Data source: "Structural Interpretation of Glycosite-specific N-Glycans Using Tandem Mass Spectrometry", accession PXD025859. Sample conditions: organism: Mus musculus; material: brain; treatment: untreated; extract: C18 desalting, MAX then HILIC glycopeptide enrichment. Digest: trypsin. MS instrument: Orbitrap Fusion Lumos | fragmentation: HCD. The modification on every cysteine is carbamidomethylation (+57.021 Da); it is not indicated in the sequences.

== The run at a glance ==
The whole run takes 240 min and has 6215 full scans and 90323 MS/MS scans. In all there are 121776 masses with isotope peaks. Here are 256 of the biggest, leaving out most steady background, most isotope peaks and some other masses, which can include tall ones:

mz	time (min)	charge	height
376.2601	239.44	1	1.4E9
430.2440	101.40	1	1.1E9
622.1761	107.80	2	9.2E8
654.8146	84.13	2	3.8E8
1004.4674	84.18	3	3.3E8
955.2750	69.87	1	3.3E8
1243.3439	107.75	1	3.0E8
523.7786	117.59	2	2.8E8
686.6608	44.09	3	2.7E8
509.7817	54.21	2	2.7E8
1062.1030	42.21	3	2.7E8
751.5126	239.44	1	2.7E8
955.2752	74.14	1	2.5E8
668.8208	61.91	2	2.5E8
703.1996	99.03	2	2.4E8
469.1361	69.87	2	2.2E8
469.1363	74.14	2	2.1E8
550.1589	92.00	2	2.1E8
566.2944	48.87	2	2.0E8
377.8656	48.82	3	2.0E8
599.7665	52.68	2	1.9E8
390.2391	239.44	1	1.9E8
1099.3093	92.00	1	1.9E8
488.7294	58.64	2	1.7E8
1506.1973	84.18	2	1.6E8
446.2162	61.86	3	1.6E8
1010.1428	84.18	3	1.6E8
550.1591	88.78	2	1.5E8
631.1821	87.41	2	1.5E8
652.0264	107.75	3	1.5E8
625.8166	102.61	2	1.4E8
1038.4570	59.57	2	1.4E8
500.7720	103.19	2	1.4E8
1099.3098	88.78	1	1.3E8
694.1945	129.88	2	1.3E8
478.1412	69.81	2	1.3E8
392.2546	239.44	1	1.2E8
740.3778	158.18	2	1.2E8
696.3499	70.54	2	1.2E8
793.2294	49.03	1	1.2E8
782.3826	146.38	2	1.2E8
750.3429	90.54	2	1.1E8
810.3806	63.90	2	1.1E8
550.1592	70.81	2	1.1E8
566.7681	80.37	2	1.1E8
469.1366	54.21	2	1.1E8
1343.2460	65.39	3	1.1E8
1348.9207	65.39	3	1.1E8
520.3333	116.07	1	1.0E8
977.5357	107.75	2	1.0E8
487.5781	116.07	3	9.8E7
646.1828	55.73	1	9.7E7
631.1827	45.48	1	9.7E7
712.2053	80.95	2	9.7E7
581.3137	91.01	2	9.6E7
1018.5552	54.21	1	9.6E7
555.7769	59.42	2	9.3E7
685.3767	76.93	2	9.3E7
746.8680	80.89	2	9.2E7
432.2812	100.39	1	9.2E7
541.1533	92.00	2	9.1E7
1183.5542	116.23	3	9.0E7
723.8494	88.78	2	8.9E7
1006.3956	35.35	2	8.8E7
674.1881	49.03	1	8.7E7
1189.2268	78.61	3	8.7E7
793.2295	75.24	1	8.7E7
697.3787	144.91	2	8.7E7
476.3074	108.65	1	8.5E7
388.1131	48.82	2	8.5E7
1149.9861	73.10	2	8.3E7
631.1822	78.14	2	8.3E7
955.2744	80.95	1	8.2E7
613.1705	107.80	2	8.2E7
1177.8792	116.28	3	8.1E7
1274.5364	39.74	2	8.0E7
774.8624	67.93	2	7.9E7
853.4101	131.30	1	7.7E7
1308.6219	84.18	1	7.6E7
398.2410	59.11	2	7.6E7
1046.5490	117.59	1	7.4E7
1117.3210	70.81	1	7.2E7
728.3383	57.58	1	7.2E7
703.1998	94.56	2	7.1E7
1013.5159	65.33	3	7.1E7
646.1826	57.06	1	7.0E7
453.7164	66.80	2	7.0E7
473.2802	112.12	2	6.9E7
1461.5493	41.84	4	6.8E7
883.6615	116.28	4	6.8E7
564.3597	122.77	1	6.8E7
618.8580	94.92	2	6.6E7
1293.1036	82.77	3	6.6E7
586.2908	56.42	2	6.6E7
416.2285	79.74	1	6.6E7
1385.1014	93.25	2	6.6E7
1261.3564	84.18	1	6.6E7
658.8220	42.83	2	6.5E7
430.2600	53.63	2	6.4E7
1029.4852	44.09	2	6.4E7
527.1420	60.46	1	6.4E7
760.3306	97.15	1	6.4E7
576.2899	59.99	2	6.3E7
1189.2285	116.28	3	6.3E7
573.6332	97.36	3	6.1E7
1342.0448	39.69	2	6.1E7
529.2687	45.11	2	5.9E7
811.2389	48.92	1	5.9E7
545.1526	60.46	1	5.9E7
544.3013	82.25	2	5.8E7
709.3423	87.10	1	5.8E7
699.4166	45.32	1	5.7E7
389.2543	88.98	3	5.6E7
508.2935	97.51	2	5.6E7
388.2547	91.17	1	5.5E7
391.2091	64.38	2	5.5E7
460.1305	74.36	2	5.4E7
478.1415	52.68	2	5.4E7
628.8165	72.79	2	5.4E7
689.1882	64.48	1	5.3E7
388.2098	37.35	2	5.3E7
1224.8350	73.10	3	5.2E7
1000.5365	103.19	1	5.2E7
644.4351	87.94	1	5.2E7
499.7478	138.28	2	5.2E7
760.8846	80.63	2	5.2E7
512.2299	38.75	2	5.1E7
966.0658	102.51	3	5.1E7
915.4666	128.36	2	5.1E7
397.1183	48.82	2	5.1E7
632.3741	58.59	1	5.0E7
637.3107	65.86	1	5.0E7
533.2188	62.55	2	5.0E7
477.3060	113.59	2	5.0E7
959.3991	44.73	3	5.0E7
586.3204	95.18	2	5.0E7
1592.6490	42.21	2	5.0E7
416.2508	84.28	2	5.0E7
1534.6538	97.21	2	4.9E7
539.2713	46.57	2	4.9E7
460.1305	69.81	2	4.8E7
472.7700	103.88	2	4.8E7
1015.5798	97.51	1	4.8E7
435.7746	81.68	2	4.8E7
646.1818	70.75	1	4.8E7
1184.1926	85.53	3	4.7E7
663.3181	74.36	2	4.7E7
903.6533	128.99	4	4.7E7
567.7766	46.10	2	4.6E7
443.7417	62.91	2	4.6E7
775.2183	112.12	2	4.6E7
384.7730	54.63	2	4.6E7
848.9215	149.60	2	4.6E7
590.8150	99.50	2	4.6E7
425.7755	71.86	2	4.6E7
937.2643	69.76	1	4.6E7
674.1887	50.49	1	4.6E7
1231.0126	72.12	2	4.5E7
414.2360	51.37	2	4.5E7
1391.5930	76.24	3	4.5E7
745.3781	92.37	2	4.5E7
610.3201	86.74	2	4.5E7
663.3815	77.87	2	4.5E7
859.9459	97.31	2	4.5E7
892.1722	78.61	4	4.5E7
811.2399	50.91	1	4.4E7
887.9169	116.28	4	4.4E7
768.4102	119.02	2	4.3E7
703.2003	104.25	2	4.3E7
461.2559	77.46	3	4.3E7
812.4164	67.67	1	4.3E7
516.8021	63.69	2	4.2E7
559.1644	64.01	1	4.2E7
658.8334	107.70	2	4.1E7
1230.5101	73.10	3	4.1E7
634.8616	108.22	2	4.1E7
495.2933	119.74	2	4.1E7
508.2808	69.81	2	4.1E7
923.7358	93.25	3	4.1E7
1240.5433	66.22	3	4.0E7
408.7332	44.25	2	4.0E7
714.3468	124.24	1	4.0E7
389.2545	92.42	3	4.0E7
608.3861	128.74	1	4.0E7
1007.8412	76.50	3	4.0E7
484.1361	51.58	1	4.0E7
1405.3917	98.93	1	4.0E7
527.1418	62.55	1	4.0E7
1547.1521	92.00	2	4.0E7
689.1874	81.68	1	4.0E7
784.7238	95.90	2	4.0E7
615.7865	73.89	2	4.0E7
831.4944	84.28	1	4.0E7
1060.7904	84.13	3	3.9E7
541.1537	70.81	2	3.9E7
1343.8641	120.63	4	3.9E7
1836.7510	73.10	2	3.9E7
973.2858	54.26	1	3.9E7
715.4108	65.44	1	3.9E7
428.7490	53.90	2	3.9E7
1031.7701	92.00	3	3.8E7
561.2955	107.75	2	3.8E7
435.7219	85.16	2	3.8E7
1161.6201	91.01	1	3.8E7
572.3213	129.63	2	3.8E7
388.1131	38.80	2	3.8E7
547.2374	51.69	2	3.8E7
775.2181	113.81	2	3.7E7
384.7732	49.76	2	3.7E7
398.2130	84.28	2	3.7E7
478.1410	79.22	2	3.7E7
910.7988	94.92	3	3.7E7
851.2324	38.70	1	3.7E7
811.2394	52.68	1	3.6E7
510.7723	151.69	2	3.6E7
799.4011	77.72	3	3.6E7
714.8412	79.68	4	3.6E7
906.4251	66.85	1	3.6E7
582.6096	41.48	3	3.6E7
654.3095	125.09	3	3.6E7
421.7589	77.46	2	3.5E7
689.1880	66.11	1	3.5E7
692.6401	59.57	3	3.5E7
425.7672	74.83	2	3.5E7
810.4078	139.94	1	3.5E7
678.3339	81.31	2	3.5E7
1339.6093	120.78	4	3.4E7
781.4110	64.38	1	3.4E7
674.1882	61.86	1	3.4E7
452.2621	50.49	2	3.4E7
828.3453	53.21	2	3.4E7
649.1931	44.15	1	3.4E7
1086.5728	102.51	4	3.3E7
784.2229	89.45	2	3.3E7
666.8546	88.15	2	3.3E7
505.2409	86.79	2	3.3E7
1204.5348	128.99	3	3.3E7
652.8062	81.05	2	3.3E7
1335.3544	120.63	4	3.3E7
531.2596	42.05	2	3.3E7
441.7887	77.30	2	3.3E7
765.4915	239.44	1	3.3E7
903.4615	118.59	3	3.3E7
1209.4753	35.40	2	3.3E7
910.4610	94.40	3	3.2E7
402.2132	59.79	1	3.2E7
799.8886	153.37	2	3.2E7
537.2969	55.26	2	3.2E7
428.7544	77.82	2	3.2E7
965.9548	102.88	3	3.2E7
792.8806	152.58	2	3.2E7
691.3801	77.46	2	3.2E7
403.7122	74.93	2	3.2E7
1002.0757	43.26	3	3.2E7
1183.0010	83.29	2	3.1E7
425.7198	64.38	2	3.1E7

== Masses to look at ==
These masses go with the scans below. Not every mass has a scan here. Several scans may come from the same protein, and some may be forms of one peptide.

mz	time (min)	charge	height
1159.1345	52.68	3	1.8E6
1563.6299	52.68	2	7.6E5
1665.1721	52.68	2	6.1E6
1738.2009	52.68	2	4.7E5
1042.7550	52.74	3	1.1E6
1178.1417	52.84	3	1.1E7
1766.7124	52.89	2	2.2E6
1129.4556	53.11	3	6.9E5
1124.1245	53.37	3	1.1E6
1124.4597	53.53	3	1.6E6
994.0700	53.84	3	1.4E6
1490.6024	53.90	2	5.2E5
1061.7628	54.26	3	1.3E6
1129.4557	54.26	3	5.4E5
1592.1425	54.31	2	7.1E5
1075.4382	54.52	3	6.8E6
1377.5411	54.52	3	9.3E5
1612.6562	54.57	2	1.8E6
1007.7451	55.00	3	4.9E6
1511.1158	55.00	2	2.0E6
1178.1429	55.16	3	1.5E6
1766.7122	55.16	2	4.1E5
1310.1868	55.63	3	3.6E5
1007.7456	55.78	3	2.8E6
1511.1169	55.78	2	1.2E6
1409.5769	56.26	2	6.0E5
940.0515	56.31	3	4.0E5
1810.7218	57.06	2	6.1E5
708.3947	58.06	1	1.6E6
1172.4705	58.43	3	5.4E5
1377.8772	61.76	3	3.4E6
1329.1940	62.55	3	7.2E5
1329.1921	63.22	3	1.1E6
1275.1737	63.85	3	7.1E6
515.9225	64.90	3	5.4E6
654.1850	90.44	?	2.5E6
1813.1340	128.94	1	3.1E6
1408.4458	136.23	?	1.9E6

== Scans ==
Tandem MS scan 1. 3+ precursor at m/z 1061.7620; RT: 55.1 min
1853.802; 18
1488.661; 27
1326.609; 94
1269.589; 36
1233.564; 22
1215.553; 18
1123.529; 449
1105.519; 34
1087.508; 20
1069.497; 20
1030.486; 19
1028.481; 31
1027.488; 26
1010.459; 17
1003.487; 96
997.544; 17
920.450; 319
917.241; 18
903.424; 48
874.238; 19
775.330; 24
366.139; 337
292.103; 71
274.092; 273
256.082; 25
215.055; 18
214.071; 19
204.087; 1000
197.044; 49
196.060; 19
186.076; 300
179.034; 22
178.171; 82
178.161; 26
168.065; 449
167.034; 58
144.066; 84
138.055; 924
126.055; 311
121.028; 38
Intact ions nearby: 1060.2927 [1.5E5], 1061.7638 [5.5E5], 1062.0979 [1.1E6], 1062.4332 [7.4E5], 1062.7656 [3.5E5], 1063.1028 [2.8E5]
Match: no reliable match

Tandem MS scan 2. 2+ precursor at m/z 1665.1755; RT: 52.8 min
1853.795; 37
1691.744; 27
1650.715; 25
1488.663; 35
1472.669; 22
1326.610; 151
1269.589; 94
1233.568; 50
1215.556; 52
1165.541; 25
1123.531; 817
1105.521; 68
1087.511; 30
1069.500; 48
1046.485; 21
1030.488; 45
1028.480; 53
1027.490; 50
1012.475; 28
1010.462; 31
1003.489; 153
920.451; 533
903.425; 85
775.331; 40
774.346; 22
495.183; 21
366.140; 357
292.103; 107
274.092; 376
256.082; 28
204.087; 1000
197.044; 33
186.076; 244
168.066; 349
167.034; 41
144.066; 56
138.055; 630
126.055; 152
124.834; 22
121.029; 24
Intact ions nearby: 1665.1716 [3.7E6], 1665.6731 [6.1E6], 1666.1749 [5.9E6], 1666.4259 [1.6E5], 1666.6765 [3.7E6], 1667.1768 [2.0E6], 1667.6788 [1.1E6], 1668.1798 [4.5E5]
Match: unidentified

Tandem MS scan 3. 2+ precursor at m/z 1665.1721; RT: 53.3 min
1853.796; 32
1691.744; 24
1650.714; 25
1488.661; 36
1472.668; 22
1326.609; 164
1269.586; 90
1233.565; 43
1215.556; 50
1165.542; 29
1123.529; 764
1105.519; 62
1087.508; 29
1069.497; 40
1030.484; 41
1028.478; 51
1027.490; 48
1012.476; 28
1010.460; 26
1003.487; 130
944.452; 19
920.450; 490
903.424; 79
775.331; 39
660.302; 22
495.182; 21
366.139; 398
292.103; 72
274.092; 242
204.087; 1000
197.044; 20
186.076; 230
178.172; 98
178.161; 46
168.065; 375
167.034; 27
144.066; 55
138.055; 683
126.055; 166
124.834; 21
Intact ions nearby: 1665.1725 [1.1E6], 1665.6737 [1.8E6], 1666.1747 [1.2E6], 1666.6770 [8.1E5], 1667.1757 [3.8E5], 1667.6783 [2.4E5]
Match: unidentified

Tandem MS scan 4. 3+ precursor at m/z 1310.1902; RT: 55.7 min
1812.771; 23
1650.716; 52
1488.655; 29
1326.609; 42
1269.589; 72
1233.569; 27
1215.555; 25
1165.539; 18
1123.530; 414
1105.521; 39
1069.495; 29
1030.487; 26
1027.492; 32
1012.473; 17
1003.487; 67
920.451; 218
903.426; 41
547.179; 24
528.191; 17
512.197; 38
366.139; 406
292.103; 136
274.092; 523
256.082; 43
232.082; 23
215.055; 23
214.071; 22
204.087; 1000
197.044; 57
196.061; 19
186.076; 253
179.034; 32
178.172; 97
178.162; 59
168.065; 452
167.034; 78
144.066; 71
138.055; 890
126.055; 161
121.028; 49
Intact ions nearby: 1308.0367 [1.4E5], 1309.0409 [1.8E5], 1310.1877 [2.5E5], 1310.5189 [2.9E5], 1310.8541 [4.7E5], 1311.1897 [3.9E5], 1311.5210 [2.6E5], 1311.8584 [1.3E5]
Match: unidentified

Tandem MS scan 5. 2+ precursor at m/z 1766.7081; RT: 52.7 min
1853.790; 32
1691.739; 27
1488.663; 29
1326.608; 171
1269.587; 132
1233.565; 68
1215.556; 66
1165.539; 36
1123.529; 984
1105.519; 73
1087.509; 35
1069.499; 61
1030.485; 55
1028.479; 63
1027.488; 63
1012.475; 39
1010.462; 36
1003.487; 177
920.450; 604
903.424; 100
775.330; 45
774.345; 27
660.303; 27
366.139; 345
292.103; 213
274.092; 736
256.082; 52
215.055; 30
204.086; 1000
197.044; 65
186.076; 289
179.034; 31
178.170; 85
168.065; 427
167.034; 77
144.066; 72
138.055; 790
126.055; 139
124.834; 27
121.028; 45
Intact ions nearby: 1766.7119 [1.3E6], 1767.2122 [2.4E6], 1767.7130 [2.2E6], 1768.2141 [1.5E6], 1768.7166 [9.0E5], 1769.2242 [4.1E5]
Match: LSVECANK with an N-glycan of about 2612 Da, composition not settled
Confidence: fairly confident, 90%
Identified fragments: {"204.086": "ox HexNAc", "1123.529": "Y1", "138.055": "ox HexNAc fragment", "274.092": "ox NeuAc-H2O", "920.450": "Y0", "168.065": "ox HexNAc-2H2O", "366.139": "ox HexHexNAc", "186.076": "ox HexNAc-H2O", "292.103": "ox NeuAc", "1326.608": "Y2", "1269.587": "Y1+Fuc", "144.066": "ox HexNAc fragment", "1488.663": "Y3", "774.345": "b7", "660.303": "b6"}

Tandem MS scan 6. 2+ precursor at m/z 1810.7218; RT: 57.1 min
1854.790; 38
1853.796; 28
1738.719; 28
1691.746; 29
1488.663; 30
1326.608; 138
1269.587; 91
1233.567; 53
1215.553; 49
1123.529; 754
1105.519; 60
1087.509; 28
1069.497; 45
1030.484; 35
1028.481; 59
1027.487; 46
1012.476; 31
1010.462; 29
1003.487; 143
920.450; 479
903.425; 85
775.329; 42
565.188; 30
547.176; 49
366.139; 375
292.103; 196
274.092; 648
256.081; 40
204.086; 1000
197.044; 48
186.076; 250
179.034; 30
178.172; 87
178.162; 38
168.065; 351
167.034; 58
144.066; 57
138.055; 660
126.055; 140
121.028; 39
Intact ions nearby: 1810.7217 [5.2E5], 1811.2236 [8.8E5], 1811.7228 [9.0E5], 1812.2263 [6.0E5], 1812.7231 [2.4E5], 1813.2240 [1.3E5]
Match: no reliable match

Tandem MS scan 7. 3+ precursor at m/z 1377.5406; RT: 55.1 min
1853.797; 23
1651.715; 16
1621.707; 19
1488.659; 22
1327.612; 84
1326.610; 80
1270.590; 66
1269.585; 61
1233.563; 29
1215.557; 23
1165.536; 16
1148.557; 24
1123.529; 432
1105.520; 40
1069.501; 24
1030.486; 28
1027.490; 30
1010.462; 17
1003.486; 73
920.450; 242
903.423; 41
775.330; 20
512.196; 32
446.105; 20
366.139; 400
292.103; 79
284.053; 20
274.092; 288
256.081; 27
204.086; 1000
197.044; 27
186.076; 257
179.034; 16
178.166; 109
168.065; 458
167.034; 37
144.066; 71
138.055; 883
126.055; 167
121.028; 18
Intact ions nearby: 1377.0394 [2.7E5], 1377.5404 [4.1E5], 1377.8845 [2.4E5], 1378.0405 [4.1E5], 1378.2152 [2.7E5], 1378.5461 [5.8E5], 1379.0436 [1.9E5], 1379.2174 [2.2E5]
Match: not identified

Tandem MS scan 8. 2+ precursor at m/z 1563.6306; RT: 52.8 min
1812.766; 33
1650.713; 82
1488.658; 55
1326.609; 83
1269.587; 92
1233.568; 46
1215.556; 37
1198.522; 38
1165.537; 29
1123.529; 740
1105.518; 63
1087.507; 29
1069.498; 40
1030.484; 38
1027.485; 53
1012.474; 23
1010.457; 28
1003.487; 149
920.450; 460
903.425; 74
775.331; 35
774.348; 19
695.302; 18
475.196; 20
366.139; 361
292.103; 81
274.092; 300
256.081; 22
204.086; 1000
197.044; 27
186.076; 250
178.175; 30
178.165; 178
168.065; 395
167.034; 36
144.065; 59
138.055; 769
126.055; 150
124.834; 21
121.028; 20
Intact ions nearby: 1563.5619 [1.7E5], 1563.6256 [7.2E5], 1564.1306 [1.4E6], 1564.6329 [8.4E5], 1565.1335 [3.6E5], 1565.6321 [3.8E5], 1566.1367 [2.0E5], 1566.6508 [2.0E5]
Match: unidentified

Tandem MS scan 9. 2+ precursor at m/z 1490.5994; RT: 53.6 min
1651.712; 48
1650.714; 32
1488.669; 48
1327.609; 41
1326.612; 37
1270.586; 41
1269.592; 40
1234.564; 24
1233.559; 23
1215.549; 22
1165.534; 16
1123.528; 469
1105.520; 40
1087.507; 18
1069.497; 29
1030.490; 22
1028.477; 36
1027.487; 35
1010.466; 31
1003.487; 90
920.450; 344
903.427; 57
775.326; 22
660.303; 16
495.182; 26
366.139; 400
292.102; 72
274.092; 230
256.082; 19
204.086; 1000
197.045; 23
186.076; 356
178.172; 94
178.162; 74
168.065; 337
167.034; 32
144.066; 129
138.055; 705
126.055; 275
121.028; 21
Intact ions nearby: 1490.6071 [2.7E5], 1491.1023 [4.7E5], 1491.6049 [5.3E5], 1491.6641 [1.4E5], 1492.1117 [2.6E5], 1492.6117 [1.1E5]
Match: not identified

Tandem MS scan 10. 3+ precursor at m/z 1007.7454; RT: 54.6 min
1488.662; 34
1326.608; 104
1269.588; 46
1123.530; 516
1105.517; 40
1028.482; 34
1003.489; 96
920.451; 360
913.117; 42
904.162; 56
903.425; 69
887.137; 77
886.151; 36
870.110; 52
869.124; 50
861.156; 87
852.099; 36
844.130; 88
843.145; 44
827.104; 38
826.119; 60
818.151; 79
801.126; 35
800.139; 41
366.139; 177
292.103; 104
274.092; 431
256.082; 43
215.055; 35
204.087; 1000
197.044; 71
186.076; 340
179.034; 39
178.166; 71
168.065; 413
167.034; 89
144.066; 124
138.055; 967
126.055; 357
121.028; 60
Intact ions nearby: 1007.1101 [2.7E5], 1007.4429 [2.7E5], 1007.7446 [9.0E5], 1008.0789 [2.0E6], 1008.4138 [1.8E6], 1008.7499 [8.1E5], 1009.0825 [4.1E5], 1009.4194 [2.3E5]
Match: not identified

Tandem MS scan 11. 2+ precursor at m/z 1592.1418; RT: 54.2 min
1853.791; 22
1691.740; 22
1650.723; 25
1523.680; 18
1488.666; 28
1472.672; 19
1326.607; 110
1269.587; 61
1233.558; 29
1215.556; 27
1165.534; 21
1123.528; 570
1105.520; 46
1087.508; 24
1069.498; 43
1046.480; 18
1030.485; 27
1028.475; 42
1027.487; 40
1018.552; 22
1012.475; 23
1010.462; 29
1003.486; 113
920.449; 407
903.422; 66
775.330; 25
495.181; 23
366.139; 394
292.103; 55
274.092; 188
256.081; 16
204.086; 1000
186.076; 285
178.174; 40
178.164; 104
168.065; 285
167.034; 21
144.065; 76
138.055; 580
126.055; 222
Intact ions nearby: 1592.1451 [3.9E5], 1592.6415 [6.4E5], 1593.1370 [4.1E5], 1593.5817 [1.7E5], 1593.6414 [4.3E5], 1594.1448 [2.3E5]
Match: unassigned

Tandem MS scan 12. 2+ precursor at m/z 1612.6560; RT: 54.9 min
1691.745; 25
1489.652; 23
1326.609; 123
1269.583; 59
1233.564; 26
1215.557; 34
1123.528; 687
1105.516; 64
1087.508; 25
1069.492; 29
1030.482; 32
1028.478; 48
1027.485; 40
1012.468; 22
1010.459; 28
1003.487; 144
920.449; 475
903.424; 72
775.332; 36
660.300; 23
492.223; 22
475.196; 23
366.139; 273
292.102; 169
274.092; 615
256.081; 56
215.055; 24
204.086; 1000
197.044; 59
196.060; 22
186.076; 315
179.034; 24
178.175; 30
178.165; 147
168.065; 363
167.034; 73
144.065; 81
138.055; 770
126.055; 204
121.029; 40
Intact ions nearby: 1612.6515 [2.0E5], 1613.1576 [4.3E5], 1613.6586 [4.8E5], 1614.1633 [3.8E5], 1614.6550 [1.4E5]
Match: LSVECAN(HexNAc6Hex4Fuc1NeuAc1)K
Confidence: fairly confident, 90%
Identified fragments: {"204.086": "ox HexNAc", "138.055": "ox HexNAc fragment", "1123.528": "Y1", "274.092": "ox NeuAc-H2O", "920.449": "Y0", "168.065": "ox HexNAc-2H2O", "186.076": "ox HexNAc-H2O", "366.139": "ox HexHexNAc", "292.102": "ox NeuAc", "1326.609": "Y2", "144.065": "ox HexNAc fragment", "1269.583": "Y1+Fuc", "475.196": "y4-NH3", "660.300": "b6", "492.223": "y4"}

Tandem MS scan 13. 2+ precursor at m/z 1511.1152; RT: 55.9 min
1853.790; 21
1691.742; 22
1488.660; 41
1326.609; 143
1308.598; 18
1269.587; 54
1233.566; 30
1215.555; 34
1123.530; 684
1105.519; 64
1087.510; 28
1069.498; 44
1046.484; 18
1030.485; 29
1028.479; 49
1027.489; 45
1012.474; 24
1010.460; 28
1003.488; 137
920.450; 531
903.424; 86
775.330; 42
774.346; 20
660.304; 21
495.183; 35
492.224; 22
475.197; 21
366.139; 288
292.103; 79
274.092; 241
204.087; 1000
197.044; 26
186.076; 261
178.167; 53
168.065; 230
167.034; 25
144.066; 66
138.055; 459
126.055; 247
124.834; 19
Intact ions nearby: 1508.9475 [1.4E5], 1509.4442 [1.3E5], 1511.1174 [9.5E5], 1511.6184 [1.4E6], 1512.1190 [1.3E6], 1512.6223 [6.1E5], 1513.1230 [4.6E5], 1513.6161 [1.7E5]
Match: LSVECAN(HexNAc5Hex4Fuc1NeuAc1)K
Confidence: fairly confident, 90%
Identified fragments: {"204.087": "ox HexNAc", "1123.530": "Y1", "920.450": "Y0", "138.055": "ox HexNAc fragment", "366.139": "ox HexHexNAc", "186.076": "ox HexNAc-H2O", "274.092": "ox NeuAc-H2O", "168.065": "ox HexNAc-2H2O", "1326.609": "Y2", "292.103": "ox NeuAc", "144.066": "ox HexNAc fragment", "1269.587": "Y1+Fuc", "1488.660": "Y3", "492.224": "y4", "660.304": "b6", "475.197": "y4-NH3", "774.346": "b7"}

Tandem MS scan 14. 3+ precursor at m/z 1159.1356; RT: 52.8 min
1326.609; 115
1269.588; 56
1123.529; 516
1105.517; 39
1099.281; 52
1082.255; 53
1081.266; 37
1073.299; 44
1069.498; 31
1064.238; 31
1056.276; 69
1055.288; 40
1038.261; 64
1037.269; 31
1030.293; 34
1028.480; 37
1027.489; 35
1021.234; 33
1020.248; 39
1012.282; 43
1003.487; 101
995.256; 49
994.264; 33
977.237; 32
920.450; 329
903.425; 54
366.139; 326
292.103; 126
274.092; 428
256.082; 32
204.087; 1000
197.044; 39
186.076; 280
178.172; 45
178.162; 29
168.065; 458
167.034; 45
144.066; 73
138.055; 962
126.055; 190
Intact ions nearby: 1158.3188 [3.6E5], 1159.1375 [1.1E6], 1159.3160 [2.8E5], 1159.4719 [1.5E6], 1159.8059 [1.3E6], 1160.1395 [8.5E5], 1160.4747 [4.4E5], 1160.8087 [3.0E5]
Match: unassigned

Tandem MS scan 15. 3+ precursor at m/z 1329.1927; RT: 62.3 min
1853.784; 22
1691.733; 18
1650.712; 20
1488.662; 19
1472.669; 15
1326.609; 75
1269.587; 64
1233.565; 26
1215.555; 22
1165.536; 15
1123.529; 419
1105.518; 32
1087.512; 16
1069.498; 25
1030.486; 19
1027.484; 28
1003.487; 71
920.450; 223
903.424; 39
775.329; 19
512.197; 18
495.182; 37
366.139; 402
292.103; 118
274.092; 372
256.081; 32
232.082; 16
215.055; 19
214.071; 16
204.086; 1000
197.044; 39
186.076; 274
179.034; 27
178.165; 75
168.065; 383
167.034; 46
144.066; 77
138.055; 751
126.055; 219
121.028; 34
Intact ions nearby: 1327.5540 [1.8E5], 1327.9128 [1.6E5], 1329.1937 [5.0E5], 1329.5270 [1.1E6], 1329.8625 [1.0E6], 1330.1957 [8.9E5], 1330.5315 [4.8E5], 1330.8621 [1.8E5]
Match: not identified

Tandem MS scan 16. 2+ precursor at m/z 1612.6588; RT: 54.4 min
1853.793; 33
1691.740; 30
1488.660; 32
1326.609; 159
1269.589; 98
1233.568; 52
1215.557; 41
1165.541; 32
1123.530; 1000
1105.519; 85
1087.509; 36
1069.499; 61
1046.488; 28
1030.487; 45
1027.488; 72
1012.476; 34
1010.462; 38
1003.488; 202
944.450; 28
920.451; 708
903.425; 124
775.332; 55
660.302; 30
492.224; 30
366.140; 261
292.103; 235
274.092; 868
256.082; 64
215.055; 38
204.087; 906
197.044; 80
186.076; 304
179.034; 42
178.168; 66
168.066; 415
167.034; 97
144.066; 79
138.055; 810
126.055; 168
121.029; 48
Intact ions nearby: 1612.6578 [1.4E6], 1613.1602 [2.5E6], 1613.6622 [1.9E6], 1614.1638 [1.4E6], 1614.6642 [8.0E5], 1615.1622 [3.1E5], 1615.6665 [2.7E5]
Match: LSVECAN(HexNAc6Hex4Fuc1NeuAc1)K
Confidence: fairly confident, 90%
Identified fragments: {"1123.530": "Y1", "204.087": "ox HexNAc", "274.092": "ox NeuAc-H2O", "138.055": "ox HexNAc fragment", "920.451": "Y0", "168.066": "ox HexNAc-2H2O", "186.076": "ox HexNAc-H2O", "366.140": "ox HexHexNAc", "292.103": "ox NeuAc", "1326.609": "Y2", "1269.589": "Y1+Fuc", "144.066": "ox HexNAc fragment", "1488.660": "Y3", "492.224": "y4", "660.302": "b6"}

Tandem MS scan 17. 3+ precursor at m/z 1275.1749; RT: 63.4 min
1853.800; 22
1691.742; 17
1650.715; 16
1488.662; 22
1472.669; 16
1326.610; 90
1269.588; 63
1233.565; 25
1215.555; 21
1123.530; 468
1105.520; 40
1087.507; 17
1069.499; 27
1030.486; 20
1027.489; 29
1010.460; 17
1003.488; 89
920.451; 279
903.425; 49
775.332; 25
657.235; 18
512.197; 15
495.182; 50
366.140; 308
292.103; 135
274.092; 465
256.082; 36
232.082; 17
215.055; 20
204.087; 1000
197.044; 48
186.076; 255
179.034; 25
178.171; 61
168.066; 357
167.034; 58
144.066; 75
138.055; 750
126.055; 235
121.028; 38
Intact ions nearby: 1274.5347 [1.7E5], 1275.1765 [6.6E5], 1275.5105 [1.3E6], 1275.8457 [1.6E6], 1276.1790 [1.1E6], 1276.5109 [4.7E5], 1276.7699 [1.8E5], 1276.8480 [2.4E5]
Match: none found

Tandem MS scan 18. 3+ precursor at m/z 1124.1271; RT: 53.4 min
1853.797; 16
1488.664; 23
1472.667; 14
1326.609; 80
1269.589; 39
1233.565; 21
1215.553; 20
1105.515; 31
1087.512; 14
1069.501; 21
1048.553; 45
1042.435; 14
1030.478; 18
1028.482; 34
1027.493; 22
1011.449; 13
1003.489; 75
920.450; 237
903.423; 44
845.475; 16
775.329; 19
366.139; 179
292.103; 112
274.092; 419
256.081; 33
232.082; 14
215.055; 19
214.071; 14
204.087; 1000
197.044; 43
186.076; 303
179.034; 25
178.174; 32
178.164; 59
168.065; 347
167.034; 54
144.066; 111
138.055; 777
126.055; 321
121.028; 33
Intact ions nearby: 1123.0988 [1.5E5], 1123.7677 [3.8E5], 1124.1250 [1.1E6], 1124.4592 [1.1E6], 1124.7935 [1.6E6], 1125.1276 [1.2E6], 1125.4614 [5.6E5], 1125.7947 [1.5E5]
Match: none found

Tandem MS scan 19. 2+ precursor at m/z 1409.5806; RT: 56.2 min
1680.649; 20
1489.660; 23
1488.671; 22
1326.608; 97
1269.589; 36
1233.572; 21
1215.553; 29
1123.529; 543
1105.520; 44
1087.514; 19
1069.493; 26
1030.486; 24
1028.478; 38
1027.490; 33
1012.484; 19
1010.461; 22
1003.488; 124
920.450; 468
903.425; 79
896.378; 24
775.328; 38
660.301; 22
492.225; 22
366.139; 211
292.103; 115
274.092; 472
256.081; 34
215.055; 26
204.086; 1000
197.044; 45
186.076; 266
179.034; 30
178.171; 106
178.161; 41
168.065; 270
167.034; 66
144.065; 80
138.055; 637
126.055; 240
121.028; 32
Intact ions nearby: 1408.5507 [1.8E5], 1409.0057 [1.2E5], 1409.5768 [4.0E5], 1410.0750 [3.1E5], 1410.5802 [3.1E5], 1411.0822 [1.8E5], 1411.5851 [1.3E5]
Match: LSVECANK carrying about 1898 Da of N-glycan of unsettled composition
Confidence: fairly confident, 90%
Identified fragments: {"204.086": "ox HexNAc", "138.055": "ox HexNAc fragment", "1123.529": "Y1", "274.092": "ox NeuAc-H2O", "920.450": "Y0", "168.065": "ox HexNAc-2H2O", "186.076": "ox HexNAc-H2O", "366.139": "ox HexHexNAc", "292.103": "ox NeuAc", "1326.608": "Y2", "144.065": "ox HexNAc fragment", "1269.589": "Y1+Fuc", "660.301": "b6", "1488.671": "Y3", "492.225": "y4"}

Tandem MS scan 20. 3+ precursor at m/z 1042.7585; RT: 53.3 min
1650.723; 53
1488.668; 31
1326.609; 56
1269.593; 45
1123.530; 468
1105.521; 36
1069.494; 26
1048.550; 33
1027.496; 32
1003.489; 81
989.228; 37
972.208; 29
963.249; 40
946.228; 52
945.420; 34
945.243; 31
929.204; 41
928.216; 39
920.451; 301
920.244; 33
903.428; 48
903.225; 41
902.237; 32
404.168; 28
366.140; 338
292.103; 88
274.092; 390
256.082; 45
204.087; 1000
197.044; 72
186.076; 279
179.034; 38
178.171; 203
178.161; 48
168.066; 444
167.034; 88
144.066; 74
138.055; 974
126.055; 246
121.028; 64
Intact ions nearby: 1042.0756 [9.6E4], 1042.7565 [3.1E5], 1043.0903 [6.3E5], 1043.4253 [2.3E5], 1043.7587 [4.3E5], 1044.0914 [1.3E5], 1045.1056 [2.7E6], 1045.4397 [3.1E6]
Match: unknown

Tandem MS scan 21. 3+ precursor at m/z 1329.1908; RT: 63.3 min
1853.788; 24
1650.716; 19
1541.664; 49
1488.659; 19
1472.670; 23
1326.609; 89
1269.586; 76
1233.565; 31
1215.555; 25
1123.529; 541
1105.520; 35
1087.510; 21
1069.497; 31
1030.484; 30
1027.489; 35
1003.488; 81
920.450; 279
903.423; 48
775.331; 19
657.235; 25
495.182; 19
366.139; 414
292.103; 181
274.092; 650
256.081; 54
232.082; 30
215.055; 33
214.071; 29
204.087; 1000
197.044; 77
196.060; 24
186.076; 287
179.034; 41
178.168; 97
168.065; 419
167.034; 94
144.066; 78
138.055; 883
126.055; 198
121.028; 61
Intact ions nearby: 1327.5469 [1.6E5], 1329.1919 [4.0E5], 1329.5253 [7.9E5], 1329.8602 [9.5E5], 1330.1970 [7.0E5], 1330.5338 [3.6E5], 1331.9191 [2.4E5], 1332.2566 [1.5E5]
Match: unassigned

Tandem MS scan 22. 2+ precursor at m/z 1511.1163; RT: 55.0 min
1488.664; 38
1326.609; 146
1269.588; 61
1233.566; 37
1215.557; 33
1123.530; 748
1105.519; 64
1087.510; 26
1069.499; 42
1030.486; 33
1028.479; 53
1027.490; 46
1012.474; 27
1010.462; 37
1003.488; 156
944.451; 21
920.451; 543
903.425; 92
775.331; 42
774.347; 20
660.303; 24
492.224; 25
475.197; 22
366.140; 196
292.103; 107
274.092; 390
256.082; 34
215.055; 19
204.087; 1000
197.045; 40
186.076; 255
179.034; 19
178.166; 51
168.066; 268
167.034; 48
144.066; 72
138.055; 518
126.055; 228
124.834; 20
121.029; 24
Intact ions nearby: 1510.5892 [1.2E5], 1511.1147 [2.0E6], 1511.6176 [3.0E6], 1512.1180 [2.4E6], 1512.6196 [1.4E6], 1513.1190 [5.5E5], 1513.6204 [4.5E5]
Match: LSVECAN(HexNAc5Hex4Fuc1NeuAc1)K
Confidence: fairly confident, 90%
Identified fragments: {"204.087": "ox HexNAc", "1123.530": "Y1", "920.451": "Y0", "138.055": "ox HexNAc fragment", "274.092": "ox NeuAc-H2O", "168.066": "ox HexNAc-2H2O", "186.076": "ox HexNAc-H2O", "366.140": "ox HexHexNAc", "1326.609": "Y2", "292.103": "ox NeuAc", "144.066": "ox HexNAc fragment", "1269.588": "Y1+Fuc", "1488.664": "Y3", "492.224": "y4", "660.303": "b6", "475.197": "y4-NH3", "774.347": "b7"}

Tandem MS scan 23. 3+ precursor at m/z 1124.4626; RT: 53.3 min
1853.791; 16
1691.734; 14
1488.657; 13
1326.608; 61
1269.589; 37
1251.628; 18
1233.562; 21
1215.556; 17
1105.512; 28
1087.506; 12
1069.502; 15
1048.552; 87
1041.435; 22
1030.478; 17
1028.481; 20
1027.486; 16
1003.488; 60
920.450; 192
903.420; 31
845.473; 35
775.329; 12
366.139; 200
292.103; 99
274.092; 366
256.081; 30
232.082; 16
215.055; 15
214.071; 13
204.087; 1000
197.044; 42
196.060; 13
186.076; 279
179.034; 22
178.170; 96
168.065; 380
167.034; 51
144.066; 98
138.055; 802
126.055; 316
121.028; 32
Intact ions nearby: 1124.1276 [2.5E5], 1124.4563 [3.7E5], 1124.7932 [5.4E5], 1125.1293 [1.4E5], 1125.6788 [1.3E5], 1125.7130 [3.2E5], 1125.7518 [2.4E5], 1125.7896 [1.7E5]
Match: no peptide assigned

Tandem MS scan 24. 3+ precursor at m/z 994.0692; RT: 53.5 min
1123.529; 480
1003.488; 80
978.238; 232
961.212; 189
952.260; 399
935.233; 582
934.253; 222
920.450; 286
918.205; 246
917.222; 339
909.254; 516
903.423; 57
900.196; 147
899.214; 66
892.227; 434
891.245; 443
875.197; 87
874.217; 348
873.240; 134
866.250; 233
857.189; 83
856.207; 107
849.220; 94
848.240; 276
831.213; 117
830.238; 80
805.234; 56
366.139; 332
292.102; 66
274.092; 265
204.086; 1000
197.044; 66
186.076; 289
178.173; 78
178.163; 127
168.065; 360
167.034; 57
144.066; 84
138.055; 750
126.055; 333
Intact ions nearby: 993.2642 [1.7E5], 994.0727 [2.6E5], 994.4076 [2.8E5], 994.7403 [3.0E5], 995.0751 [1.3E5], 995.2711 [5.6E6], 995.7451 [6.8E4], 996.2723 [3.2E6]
Match: none found

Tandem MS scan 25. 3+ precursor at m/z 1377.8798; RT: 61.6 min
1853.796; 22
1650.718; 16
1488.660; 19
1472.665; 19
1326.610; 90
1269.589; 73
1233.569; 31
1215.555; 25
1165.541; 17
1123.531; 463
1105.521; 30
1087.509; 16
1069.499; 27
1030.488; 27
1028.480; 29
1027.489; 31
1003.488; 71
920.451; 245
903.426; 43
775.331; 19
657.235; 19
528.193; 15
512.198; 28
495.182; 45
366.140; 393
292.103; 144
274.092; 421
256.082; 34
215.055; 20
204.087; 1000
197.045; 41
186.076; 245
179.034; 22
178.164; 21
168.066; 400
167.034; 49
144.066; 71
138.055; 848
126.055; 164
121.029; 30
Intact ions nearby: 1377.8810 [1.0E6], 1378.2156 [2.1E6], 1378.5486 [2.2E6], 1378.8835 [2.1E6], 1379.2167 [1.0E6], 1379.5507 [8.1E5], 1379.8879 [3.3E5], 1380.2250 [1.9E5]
Match: no peptide assigned

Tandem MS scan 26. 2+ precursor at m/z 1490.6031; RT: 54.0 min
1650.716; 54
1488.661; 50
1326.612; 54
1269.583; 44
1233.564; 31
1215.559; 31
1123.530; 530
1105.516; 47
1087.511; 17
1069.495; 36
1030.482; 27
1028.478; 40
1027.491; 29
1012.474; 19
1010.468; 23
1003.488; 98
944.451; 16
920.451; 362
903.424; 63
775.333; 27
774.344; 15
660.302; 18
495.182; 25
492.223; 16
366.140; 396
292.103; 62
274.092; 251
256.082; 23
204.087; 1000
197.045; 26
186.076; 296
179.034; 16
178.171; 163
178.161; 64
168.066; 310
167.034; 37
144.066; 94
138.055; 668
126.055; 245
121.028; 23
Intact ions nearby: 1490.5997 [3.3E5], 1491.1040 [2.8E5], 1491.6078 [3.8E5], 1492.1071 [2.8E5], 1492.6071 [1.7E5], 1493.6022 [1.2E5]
Match: LSVECAN(HexNAc4Hex5Fuc1NeuAc1)K
Confidence: fairly confident, 90%
Identified fragments: {"204.087": "ox HexNAc", "138.055": "ox HexNAc fragment", "1123.530": "Y1", "366.140": "ox HexHexNAc", "920.451": "Y0", "168.066": "ox HexNAc-2H2O", "186.076": "ox HexNAc-H2O", "274.092": "ox NeuAc-H2O", "144.066": "ox HexNAc fragment", "292.103": "ox NeuAc", "1326.612": "Y2", "1650.716": "Y4", "1488.661": "Y3", "1269.583": "Y1+Fuc", "660.302": "b6", "492.223": "y4", "774.344": "b7"}

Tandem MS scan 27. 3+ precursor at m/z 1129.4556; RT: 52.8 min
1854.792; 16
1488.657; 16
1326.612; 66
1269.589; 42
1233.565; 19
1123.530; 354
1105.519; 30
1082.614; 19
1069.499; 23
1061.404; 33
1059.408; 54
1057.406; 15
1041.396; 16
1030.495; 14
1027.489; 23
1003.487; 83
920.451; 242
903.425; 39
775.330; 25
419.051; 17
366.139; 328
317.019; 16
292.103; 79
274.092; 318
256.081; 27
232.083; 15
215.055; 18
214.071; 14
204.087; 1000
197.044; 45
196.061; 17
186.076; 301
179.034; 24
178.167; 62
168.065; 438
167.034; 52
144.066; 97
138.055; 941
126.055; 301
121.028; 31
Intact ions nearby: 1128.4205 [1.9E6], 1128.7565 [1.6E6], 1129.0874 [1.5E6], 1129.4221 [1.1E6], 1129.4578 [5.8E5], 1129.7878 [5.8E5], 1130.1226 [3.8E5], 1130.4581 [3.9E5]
Match: no confident match

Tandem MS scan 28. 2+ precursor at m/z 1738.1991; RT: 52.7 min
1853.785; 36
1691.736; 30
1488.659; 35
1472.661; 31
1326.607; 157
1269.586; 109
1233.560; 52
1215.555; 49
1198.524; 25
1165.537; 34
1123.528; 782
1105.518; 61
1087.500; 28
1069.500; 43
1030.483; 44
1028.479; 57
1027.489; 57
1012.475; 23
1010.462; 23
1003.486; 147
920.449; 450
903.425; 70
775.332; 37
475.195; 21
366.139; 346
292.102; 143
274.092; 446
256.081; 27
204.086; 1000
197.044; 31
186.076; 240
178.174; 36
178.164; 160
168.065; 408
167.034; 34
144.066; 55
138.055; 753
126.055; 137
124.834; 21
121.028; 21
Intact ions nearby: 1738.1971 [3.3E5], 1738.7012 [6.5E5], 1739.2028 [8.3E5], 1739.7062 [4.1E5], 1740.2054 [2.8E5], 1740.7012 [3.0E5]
Match: no confident match

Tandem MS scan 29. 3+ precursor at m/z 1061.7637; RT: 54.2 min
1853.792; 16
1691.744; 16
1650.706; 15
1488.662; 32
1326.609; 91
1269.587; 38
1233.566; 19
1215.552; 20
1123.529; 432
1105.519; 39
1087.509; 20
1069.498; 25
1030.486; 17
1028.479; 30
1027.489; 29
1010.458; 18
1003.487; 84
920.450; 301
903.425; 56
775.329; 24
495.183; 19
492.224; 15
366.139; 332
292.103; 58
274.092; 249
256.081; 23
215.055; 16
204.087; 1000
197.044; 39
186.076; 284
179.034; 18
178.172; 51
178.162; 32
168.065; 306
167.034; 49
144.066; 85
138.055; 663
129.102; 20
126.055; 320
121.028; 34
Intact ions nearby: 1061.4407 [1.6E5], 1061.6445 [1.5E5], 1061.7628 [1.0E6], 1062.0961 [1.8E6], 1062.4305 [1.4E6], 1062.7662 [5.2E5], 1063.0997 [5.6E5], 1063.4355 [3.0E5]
Match: none found

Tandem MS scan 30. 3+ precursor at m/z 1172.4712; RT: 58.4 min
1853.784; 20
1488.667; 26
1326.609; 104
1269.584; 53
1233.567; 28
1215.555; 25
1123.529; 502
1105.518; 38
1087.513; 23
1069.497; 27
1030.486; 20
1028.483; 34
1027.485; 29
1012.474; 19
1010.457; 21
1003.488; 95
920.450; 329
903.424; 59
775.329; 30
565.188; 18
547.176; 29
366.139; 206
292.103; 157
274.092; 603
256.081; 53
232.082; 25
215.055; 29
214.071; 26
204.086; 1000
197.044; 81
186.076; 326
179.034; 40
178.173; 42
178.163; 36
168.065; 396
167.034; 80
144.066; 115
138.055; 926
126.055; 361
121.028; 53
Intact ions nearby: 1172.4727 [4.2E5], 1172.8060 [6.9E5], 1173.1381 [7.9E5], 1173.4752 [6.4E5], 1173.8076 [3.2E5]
Match: no reliable match

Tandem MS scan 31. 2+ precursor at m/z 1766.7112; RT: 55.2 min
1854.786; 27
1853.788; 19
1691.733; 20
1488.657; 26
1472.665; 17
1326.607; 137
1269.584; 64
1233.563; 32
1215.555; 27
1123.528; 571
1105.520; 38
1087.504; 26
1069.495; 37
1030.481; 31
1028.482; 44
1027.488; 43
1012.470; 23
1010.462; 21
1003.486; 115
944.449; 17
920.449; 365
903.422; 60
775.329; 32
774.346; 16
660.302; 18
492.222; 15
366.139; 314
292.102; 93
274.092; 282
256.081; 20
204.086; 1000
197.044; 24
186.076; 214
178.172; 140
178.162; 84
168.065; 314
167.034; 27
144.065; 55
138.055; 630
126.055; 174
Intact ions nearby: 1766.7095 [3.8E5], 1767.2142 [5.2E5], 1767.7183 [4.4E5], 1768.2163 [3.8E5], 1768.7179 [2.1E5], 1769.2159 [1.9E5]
Match: LSVECANK plus an N-glycan near 2612 Da; its composition is open
Confidence: fairly confident, 90%
Identified fragments: {"204.086": "ox HexNAc", "138.055": "ox HexNAc fragment", "1123.528": "Y1", "920.449": "Y0", "366.139": "ox HexHexNAc", "168.065": "ox HexNAc-2H2O", "274.092": "ox NeuAc-H2O", "186.076": "ox HexNAc-H2O", "1326.607": "Y2", "292.102": "ox NeuAc", "1269.584": "Y1+Fuc", "144.065": "ox HexNAc fragment", "1488.657": "Y3", "660.302": "b6", "1472.665": "Y2+Fuc", "774.346": "b7", "492.222": "y4"}

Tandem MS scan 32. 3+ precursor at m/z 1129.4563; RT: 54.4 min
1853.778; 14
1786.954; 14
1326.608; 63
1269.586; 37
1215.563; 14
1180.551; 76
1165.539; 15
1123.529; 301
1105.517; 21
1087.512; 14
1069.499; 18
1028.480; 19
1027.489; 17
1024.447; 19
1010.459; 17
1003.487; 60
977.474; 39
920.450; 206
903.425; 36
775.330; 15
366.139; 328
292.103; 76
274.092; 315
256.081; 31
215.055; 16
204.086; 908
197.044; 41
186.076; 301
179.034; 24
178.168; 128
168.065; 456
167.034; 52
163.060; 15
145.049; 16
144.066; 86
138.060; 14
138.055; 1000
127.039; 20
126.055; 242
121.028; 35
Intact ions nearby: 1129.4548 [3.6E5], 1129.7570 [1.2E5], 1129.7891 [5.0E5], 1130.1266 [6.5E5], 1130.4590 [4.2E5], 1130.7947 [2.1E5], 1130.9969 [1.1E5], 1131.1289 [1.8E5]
Match: no peptide assigned

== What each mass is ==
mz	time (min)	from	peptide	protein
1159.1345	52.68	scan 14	unknown	-
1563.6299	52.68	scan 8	unknown	-
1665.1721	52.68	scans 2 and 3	unknown	-
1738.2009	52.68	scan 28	unknown	-
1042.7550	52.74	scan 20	unknown	-
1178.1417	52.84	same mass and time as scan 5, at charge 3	LSVECANK carrying about 2612 Da of N-glycan of unsettled composition	Syp
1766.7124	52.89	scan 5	LSVECANK with an N-glycan of about 2612 Da, composition not settled	Syp
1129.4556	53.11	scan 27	unknown	-
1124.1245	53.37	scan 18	unknown	-
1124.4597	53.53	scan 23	unknown	-
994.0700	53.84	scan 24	unknown	-
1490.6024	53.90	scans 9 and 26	LSVECAN(HexNAc4Hex5Fuc1NeuAc1)K	Syp
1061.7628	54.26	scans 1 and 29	unknown	-
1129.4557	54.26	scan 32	unknown	-
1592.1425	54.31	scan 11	unknown	-
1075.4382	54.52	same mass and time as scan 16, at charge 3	LSVECAN(HexNAc6Hex4Fuc1NeuAc1)K	Syp
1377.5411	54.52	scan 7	unknown	-
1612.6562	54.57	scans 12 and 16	LSVECAN(HexNAc6Hex4Fuc1NeuAc1)K	Syp
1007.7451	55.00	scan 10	unknown	-
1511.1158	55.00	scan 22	LSVECAN(HexNAc5Hex4Fuc1NeuAc1)K	Syp
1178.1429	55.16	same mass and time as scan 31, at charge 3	LSVECANK carrying about 2612 Da of N-glycan of unsettled composition	Syp
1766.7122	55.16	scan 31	LSVECANK plus an N-glycan near 2612 Da; its composition is open	Syp
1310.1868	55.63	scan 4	unknown	-
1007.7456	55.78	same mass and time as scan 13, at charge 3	LSVECAN(HexNAc5Hex4Fuc1NeuAc1)K	Syp
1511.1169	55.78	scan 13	LSVECAN(HexNAc5Hex4Fuc1NeuAc1)K	Syp
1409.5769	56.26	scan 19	LSVECANK, glycosylated (about 1898 Da of glycan, composition uncertain)	Syp
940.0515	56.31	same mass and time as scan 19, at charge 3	LSVECANK plus an N-glycan near 1898 Da; its composition is open	Syp
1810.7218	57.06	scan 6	unknown	-
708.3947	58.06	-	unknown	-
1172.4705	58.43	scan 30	unknown	-
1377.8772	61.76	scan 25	unknown	-
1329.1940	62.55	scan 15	unknown	-
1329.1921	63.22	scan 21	unknown	-
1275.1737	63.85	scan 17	unknown	-
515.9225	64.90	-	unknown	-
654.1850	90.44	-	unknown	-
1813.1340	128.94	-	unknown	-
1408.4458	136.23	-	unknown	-